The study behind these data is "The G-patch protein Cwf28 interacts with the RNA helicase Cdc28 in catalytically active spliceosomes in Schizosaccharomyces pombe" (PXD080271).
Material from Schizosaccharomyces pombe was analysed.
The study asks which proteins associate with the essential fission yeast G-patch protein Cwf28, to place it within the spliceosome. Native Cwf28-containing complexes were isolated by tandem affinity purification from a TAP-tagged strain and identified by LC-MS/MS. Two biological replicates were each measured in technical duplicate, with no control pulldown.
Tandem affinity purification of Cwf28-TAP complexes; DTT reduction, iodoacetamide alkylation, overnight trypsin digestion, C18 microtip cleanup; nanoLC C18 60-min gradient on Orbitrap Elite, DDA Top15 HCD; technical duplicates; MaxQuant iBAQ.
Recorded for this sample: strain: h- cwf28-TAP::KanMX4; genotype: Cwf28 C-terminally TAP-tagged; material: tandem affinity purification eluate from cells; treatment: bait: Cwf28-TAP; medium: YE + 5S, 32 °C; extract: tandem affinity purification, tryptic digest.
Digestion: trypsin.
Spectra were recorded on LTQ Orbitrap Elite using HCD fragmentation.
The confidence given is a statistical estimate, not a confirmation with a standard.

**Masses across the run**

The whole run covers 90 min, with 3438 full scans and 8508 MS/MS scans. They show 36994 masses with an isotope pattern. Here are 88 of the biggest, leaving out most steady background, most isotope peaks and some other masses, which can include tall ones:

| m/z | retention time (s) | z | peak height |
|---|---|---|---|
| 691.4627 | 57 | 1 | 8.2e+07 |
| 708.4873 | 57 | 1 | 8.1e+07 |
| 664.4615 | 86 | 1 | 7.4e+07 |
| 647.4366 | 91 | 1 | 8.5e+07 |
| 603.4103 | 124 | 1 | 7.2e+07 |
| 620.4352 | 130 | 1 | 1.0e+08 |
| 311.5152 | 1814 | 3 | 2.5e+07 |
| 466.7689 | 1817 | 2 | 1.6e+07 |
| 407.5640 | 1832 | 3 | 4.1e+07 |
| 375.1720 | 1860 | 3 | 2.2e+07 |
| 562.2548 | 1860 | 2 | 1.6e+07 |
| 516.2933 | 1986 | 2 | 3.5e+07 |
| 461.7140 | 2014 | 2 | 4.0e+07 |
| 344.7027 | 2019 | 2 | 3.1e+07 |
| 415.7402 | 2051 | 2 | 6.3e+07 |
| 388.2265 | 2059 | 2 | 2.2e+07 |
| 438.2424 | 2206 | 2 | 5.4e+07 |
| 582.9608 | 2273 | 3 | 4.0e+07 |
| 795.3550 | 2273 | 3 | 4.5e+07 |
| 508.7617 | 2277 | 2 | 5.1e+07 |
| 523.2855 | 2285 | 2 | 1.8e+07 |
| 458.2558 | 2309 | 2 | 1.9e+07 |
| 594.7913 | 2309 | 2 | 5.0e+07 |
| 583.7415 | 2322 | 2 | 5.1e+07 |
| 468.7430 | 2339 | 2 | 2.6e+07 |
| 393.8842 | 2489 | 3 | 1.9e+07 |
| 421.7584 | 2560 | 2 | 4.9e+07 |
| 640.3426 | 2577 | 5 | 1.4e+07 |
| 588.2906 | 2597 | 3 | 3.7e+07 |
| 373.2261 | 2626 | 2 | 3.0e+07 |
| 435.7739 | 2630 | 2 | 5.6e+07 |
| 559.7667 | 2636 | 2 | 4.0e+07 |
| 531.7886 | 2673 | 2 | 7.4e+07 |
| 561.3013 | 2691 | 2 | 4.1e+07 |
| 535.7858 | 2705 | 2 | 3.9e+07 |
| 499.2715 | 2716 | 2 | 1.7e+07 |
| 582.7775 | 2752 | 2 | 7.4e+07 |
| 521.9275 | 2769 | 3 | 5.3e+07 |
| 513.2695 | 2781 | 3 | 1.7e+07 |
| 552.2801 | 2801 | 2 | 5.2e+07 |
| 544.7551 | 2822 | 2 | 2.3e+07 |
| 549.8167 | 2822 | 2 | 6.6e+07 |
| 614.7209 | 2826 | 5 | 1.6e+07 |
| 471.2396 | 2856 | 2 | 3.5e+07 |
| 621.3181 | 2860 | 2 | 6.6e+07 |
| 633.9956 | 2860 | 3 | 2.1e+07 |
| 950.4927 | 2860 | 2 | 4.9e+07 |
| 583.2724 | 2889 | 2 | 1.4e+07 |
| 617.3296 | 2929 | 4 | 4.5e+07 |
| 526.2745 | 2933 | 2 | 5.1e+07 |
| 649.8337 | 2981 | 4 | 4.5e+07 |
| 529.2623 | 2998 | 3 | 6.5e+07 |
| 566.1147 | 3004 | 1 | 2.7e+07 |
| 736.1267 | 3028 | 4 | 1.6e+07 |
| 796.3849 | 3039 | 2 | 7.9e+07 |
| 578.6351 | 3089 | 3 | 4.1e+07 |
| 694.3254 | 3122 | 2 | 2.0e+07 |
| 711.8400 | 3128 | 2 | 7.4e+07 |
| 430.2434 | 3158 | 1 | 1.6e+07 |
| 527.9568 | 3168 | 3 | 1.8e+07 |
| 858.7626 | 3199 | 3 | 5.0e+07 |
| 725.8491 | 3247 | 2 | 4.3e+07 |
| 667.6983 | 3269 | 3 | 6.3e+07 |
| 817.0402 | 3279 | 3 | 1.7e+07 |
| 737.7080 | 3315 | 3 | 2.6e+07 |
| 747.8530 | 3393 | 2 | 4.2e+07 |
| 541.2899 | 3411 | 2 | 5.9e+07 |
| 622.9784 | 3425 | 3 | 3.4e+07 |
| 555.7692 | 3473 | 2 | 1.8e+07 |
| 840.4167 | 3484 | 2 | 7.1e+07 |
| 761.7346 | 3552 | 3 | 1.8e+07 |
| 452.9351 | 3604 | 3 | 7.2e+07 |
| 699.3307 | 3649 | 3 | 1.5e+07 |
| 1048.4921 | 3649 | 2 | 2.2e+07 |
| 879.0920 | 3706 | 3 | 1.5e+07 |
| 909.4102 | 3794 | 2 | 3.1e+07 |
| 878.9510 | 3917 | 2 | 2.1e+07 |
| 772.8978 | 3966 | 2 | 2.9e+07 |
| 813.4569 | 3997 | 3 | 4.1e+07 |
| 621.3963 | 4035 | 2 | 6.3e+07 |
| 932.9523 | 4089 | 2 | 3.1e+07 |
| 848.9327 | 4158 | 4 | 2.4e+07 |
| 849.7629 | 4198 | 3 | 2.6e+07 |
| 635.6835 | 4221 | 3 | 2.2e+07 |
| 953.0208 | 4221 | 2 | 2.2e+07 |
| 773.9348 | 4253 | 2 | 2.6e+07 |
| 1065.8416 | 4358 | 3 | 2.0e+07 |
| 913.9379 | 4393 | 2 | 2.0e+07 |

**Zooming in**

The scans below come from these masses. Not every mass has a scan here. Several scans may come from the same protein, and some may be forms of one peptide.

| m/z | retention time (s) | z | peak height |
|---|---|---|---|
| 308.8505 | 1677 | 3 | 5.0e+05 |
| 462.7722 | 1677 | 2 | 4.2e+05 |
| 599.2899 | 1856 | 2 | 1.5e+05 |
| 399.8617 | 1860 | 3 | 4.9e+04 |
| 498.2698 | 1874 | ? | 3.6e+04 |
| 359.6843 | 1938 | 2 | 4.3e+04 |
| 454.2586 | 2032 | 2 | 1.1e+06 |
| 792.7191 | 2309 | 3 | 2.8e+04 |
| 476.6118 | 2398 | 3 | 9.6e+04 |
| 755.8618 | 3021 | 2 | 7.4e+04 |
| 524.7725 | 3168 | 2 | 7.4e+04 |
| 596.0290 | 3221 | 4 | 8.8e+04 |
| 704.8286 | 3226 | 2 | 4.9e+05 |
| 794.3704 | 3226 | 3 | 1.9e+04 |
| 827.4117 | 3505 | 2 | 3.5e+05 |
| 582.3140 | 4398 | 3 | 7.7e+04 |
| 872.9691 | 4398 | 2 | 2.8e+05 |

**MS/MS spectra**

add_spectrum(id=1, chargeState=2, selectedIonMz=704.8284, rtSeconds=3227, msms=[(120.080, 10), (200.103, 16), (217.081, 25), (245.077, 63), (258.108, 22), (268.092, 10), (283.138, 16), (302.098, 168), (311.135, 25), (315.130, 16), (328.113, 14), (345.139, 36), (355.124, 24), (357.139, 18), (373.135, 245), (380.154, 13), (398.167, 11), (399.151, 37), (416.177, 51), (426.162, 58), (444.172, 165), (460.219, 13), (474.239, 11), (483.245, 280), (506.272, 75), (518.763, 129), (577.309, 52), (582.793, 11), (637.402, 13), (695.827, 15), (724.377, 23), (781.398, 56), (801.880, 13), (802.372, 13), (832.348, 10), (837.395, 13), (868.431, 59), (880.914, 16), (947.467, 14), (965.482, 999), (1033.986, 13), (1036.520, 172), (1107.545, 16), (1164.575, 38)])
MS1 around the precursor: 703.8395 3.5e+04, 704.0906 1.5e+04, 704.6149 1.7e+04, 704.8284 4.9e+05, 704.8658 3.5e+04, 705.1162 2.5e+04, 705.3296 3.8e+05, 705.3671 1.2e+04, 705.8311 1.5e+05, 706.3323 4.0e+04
Fragment assignments: y4 = 506.272, y5 +A = 577.309, y6 +F = 724.377, y7 +G = 781.398, y8 +S = 868.431, y9 +P = 965.482, y9^2 = 483.245, y10 +A = 1036.520, y10^2 = 518.763, y12 +GA = 1164.575, y12^2 = 582.793, b2 +DE = 245.077, b3 +G = 302.098, b4 +A = 373.135, b5 +A = 444.172, b9 = 832.348, y9-18 = 947.467, y9-18^2 = 474.239, b4-18 = 355.124, b5-18 = 426.162, a2 = 217.081, a4 = 345.139, a5 = 416.177, prec-18^2 = 695.827, GAA internal = 200.103, EGA internal = 258.108, PSGFA internal = 460.219, F immonium = 120.080
Call: DEGAAPSGFAPSFR
ID confidence: 99%
Protein: Small ribosomal subunit protein eS10A (rps1001, O14112)

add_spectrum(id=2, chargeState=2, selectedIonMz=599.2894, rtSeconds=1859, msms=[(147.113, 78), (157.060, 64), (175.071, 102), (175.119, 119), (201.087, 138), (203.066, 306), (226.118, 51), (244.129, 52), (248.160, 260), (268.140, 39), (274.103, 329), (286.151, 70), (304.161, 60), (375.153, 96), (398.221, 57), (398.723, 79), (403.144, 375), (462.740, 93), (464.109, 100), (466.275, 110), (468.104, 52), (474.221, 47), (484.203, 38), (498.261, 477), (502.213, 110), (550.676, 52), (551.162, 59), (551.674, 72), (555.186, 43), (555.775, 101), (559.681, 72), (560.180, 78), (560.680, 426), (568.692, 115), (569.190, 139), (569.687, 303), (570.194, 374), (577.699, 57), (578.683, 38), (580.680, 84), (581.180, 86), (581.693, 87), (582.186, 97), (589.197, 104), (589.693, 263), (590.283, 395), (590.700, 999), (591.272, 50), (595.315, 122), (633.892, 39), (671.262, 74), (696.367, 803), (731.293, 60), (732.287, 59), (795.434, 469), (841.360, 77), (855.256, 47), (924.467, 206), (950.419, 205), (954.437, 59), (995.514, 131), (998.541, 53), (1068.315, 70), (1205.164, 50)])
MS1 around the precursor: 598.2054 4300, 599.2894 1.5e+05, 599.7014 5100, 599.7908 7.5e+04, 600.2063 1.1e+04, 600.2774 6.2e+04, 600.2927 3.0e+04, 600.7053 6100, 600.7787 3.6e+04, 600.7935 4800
Fragment assignments: y1 +K = 147.113, y3 +YR = 466.275, y4 +E = 595.315, y5 +T = 696.367, y6 +V = 795.434, y6^2 = 398.221, y7 +E = 924.467, y7^2 = 462.740, y8 +A = 995.514, y8^2 = 498.261, y9^2 +D = 555.775, b2 +SD = 203.066, b3 +A = 274.103, b4 +E = 403.144, b5 +V = 502.213, b5-18 = 484.203, a2 = 175.071, a4 = 375.153, a5 = 474.221, prec-18^2 = 590.283, AE internal = 201.087
Call: SDAEVTEYRK
ID confidence: 99%
Protein: ATP-dependent RNA helicase dbp2 (dbp2, P24782)

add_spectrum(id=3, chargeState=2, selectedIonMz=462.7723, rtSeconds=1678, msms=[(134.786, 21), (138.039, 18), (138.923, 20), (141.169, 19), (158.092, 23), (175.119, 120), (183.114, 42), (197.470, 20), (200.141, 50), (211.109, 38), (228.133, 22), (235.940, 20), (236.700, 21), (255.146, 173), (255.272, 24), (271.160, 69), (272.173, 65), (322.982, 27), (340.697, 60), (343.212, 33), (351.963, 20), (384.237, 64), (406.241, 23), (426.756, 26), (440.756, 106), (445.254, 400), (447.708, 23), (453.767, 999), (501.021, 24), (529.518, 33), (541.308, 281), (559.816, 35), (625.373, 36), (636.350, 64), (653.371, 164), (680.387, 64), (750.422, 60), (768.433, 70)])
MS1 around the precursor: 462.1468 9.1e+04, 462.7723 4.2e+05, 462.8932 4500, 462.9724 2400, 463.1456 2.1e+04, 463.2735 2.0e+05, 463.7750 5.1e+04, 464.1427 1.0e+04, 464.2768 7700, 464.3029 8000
Fragment assignments: y1 +R = 175.119, y2 +P = 272.173, y3 +A = 343.212, y5 +PT = 541.308, y5^2 = 271.160, b2 +QV = 228.133, b3 +R = 384.237, b6 +PTA = 653.371, b7 +P = 750.422, y1-17 = 158.092, y2-17 = 255.146, y6-17 = 680.387, y6-17^2 = 340.697, b2-17 = 211.109, b6-17 = 636.350, a2 = 200.141, prec-18^2 = 453.767
Call: QVRPTAPR
ID confidence: 95%
Protein: Small ribosomal subunit protein eS10A (rps1001, O14112)

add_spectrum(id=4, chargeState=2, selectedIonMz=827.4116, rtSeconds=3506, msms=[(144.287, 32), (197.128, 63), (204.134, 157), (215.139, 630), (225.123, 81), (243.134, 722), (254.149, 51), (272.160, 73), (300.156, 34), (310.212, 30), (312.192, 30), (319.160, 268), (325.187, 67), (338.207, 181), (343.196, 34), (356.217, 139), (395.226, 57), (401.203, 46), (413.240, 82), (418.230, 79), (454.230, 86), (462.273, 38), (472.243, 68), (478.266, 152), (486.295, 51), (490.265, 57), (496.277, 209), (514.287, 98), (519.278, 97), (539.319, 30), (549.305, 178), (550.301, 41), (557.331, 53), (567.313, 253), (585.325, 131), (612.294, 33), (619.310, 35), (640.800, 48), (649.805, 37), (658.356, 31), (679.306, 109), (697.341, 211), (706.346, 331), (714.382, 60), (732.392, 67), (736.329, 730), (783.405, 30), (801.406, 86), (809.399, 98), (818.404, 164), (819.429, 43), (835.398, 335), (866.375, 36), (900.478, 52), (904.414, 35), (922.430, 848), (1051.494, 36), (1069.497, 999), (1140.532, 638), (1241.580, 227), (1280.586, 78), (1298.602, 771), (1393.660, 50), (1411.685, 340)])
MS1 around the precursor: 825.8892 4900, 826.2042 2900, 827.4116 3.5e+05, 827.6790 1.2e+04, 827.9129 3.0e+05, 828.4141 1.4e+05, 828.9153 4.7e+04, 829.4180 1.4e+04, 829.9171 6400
Fragment assignments: y2 +GK = 204.134, y3 +D = 319.160, y4 +V = 418.230, y5 +T = 519.278, y6 +C[Carbamidomethyl] = 679.306, y7 +G = 736.329, y8 +V = 835.398, y9 +S = 922.430, y10 +F = 1069.497, y11 +A = 1140.532, y12 +T = 1241.580, y13 +G = 1298.602, y13^2 = 649.805, y14 +L = 1411.685, y14^2 = 706.346, b2 +EI = 243.134, b3 +L = 356.217, b4 +G = 413.240, b5 +T = 514.287, b6 +A = 585.325, b7 +F = 732.392, b8 +S = 819.429, y4-17 = 401.203, y9-18 = 904.414, y10-18 = 1051.494, y12-18^2 = 612.294, y13-18 = 1280.586, y13-18^2 = 640.800, y14-18^2 = 697.341, b2-18 = 225.123, b3-18 = 338.207, b4-18 = 395.226, b5-18 = 496.277, b6-18 = 567.313, b7-18 = 714.382, b8-18 = 801.406, b9-18 = 900.478, a2 = 215.139, a5 = 486.295, a6 = 557.331, prec-18^2 = 818.404, LGT-18 internal = 254.149, LGT internal = 272.160, LGTA internal = 343.196
Call: EILGTAFSVGC[Carbamidomethyl]TVDGK
ID confidence: 99%
Protein: Large ribosomal subunit protein uL11A (rpl1201, P0CT83)

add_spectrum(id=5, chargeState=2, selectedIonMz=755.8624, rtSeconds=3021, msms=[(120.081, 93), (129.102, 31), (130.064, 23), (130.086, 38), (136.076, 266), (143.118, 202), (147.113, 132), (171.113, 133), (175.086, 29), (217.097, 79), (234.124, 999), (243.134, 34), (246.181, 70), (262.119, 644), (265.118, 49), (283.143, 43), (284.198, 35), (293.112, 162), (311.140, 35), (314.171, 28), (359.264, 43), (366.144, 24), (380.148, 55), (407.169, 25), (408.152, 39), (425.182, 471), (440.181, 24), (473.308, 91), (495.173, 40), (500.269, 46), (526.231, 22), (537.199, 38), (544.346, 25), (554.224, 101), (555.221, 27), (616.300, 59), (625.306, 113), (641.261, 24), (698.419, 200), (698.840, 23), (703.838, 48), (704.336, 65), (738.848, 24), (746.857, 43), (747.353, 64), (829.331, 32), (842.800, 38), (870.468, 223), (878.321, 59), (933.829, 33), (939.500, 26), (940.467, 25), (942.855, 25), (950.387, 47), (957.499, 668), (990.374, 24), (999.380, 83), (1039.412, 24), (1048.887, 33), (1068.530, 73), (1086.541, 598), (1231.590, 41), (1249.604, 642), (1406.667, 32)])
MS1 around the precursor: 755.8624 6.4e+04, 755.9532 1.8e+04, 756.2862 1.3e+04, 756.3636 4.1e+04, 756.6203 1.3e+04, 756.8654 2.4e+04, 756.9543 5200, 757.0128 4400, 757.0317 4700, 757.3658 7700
Fragment assignments: y1 +K = 147.113, y2 +V = 246.181, y3 +L = 359.264, y4 +N = 473.308, y5 +A = 544.346, y7 +PG = 698.419, y9 +DG = 870.468, y10 +S = 957.499, y11 +E = 1086.541, y12 +Y = 1249.604, y12^2 = 625.306, y13^2 +F = 698.840, b2 +NF = 262.119, b3 +Y = 425.182, b4 +E = 554.224, b5 +S = 641.261, y1-18 = 129.102, y1-17 = 130.086, y10-17 = 940.467, y11-18 = 1068.530, y12-18 = 1231.590, y12-18^2 = 616.300, b3-18 = 407.169, b3-17 = 408.152, b4-17 = 537.199, a2 = 234.124, a4 = 526.231, prec-18^2 = 746.857, prec-17^2 = 747.353, YE-28 internal = 265.118, FY-28 internal = 283.143, YE internal = 293.112, FY internal = 311.140, YES internal = 380.148, FYE internal = 440.181, YESD internal = 495.173, F immonium = 120.081, Y immonium = 136.076
Call: NFYESDGPGANLVK
ID confidence: 99%
Protein: ATP-dependent RNA helicase dbp2 (dbp2, P24782)

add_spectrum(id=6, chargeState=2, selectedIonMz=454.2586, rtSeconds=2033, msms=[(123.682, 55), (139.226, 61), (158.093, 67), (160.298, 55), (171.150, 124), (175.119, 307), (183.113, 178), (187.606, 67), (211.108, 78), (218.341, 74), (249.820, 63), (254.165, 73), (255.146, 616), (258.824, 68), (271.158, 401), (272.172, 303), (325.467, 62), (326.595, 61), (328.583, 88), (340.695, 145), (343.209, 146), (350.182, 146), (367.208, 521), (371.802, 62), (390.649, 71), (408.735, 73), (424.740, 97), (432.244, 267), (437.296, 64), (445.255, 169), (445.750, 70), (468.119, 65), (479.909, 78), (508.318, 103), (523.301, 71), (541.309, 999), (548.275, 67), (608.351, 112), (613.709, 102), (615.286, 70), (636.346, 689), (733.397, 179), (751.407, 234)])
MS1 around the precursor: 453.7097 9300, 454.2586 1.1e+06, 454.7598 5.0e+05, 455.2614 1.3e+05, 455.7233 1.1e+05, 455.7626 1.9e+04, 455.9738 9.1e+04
Relative to scan 3, the neutral mass is about 17.03 Da lighter. Shared peaks include that scan's y1, y2, y3, y5 and y5^2. Shifted by that mass: that scan's b2 to 211.108, b3 to 367.208, b6 to 636.346, b7 to 733.397.
Fragment assignments: y1 +R = 175.119, y2 +P = 272.172, y3 +A = 343.209, y5 +PT = 541.309, y5^2 = 271.158, b2 +[Gln->pyro-Glu]-QV = 211.108, b3 +R = 367.208, b6 +PTA = 636.346, b7 +P = 733.397, y1-17 = 158.093, y2-17 = 255.146, y5-18 = 523.301, y6-17^2 = 340.695, b3-17 = 350.182, a2 = 183.113, a6 = 608.351, prec-18^2 = 445.255, prec-17^2 = 445.750
Call: [Gln->pyro-Glu]-QVRPTAPR
ID confidence: 99%
Protein: Small ribosomal subunit protein eS10A (rps1001, O14112)

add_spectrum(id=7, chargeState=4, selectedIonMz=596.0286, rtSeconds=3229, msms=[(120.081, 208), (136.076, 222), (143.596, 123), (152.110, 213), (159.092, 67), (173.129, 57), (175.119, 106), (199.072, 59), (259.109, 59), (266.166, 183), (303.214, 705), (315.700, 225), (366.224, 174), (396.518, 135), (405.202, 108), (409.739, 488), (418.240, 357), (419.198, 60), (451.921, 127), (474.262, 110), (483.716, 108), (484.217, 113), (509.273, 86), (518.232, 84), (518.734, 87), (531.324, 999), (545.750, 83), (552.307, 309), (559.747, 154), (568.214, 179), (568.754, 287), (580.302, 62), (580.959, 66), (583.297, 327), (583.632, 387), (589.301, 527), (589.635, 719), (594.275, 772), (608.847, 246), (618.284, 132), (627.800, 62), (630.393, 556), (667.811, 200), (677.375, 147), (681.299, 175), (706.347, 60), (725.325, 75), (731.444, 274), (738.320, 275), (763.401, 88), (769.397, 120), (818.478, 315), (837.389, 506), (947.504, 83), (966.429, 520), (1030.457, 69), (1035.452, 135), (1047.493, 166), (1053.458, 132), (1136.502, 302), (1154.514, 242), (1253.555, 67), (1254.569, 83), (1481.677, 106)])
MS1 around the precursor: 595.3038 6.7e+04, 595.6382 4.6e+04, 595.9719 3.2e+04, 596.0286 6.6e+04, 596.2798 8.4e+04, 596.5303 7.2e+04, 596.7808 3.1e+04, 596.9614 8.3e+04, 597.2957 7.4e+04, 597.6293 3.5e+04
Fragment assignments: y1 +R = 175.119, y9^2 = 545.750, y10^2 +P = 594.275, y10^3 = 396.518, y11^2 +F = 667.811, y12^2 +D = 725.325, b7 = 769.397, b9 +YD = 1047.493, b9-17 = 1030.457, F immonium = 120.081, Y immonium = 136.076
Call: GITHVFNYDFPGNTEDYVHR
ID confidence: 90%
Protein: ATP-dependent RNA helicase dbp2 (dbp2, P24782)

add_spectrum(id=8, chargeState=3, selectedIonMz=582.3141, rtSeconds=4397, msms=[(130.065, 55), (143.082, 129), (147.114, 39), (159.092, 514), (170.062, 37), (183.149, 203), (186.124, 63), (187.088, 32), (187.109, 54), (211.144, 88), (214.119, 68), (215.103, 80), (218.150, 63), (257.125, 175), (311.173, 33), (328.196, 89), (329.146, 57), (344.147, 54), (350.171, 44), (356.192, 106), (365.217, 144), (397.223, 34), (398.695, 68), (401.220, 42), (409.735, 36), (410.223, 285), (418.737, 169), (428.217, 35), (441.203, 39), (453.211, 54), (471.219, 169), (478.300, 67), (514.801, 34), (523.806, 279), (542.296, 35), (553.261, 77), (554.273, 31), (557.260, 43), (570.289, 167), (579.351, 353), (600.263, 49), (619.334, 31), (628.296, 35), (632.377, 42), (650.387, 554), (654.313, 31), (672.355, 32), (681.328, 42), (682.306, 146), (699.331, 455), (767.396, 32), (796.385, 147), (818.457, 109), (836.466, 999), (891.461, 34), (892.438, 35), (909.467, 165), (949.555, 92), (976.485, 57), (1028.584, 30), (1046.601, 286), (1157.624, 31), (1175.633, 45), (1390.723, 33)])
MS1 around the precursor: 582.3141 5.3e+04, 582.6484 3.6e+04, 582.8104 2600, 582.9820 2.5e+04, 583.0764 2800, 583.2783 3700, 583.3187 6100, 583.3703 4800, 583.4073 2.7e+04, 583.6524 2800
Fragment assignments: y1 +K = 147.114, y2 +A = 218.150, y3 +F = 365.217, y4 +I = 478.300, y5 +T = 579.351, y6 +A = 650.387, y7 +W = 836.466, y7^2 = 418.737, y8 +I = 949.555, y9 +P = 1046.601, y9^2 = 523.806, b2 +AA = 143.082, b3 +N = 257.125, b4 +V = 356.192, b5 +D = 471.219, b6 +V = 570.289, b7 +E = 699.331, b8 +P = 796.385, b9 +I = 909.467, y6-18 = 632.377, y7-18 = 818.457, y7-18^2 = 409.735, y7-17^2 = 410.223, y9-18 = 1028.584, y9-18^2 = 514.801, b5-18 = 453.211, b6-17 = 553.261, b7-17 = 682.306, b9-18 = 891.461, b9-17 = 892.438, a4 = 328.196, a6 = 542.296, PI-28 internal = 183.149, NV-28 internal = 186.124, VD-28 internal = 187.109, PI internal = 211.144, NV internal = 214.119, VD internal = 215.103, NVD internal = 329.146, DVE internal = 344.147, PIW internal = 397.223, NVDV internal = 428.217, W immonium = 159.092
Call: AANVDVEPIWATIFAK
ID confidence: 99%
Protein: Large ribosomal subunit protein P1B (rpp102, P17477) (or a close relative)

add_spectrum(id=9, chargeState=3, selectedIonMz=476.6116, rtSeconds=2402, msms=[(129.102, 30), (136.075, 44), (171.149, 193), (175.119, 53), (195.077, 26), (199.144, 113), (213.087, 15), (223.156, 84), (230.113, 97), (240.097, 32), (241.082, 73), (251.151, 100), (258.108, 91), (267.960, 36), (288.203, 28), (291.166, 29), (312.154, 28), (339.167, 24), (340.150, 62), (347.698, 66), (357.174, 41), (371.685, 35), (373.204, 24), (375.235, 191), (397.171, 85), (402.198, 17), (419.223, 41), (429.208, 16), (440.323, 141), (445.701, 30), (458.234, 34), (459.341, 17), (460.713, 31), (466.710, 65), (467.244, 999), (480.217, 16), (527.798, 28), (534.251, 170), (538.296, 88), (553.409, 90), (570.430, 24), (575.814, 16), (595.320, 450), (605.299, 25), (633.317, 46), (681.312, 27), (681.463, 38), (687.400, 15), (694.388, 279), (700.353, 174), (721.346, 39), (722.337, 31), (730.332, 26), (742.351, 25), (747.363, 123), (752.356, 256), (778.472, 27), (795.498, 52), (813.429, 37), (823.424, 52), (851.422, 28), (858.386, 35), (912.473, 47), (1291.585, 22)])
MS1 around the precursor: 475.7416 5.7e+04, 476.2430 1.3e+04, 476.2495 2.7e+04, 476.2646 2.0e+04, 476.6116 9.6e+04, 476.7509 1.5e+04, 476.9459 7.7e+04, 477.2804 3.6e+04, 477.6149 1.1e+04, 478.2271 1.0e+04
Fragment assignments: y3 +GSK = 291.166, y4 +Q = 419.223, y5 +D = 534.251, y6 +V = 633.317, y7 +N = 747.363, b4 = 440.323, b5 +L = 553.409, b6 +Q = 681.463, b7 +N = 795.498, y1-18 = 129.102, y4-17 = 402.198, y7-17 = 730.332, y8-17 = 858.386, y8-18^2 = 429.208, b7-17 = 778.472
Call: KVVILQNVDQGSK
ID confidence: 99%
Protein: Large ribosomal subunit protein eL27B (rpl2702, O74538)

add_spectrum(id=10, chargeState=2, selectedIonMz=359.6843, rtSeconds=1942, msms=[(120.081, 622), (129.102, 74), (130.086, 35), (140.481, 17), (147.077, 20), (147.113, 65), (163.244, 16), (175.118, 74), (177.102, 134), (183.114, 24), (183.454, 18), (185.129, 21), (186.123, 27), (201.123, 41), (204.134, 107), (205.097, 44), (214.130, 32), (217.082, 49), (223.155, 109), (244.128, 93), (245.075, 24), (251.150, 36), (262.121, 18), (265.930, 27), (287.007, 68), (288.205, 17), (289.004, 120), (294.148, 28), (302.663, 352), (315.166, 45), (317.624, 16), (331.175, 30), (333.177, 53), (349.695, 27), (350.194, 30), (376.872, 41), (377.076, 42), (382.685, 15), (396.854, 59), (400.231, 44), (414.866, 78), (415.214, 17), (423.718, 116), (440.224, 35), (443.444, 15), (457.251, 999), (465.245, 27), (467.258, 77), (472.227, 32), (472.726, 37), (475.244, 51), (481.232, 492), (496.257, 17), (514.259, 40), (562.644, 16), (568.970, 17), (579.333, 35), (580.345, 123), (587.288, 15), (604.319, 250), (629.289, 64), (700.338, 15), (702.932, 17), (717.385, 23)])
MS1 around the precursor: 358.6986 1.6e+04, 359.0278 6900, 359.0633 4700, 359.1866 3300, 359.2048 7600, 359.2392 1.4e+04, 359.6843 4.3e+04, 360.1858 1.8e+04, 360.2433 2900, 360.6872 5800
Fragment assignments: y1 +Q = 147.077, y2 +P = 244.128, y3 +R = 400.231, y4 +G = 457.251, y5 +F = 604.319, y5^2 = 302.663, y6^2 +G = 331.175, b3 +GGF = 262.121, b5 +GR = 475.244, y4-17 = 440.224, y5-17 = 587.288, y5-17^2 = 294.148, GF-28 internal = 177.102, GF internal = 205.097, GR internal = 214.130, F immonium = 120.081
Call: GGFGRPQ
ID confidence: 99%
Protein: Small ribosomal subunit protein eS10A (rps1001, O14112)

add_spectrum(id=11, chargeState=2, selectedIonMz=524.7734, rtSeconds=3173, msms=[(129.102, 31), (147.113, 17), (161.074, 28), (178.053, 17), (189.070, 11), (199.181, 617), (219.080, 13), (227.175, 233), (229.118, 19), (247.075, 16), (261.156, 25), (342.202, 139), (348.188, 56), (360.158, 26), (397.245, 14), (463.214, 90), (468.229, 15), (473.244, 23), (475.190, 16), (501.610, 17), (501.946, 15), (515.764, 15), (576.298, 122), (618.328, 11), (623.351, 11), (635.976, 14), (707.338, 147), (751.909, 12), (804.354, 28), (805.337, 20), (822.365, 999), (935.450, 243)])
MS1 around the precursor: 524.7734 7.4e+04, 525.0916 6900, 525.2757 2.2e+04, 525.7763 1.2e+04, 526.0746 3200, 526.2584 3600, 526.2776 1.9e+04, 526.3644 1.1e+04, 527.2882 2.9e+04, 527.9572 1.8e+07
Fragment assignments: y1 +K = 147.113, y2 +N = 261.156, y3 +S = 348.188, y4 +D = 463.214, y5 +L = 576.298, y6 +M = 707.338, y7 +D = 822.365, y8 +L = 935.450, y8^2 = 468.229, b2 +LL = 227.175, b3 +D = 342.202, b4 +M = 473.244, y1-18 = 129.102, y7-18 = 804.354, y7-17 = 805.337, a2 = 199.181, prec-18^2 = 515.764, DM-28 internal = 219.080, LD internal = 229.118, DM internal = 247.075, LDM internal = 360.158
Call: LLDMLDSNK
ID confidence: 90%
Protein: ATP-dependent RNA helicase dbp2 (dbp2, P24782)

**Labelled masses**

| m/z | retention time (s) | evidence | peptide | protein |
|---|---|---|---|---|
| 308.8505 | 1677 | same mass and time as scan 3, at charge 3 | QVRPTAPR | rps1001 |
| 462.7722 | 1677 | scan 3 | QVRPTAPR | rps1001 |
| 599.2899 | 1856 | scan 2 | SDAEVTEYRK | dbp2 |
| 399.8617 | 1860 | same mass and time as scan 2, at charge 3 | SDAEVTEYRK | dbp2 |
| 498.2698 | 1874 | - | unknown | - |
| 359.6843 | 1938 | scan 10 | GGFGRPQ | rps1001 |
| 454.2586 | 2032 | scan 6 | [Gln->pyro-Glu]-QVRPTAPR | rps1001 |
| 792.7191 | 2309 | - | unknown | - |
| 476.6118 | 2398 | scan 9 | KVVILQNVDQGSK | rpl2702 |
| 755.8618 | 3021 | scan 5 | NFYESDGPGANLVK | dbp2 |
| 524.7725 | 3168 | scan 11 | LLDMLDSNK | dbp2 |
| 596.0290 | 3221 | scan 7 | GITHVFNYDFPGNTEDYVHR | dbp2 |
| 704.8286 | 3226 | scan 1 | DEGAAPSGFAPSFR | rps1001 |
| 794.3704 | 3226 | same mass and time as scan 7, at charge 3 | GITHVFNYDFPGNTEDYVHR | dbp2 |
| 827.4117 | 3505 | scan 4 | EILGTAFSVGC[Carbamidomethyl]TVDGK | rpl1201 |
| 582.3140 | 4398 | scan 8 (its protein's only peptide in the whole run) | AANVDVEPIWATIFAK | rpp102 (or a close relative) (rests on one peptide) |
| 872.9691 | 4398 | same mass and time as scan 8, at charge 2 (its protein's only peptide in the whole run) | AANVDVEPIWATIFAK | rpp102 (or a close relative) (rests on one peptide) |

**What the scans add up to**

- Scans 1, 3, 6 and 10: 3 peptides of Small ribosomal subunit protein eS10A (rps1001, O14112). These scans cover residues 94-101 and 124-144 of its 144 residues.
- Scans 2, 5, 7 and 11: 4 peptides of ATP-dependent RNA helicase dbp2 (dbp2, P24782). These scans cover residues 58-71, 97-106, 256-264 and 437-456 of its 550 residues.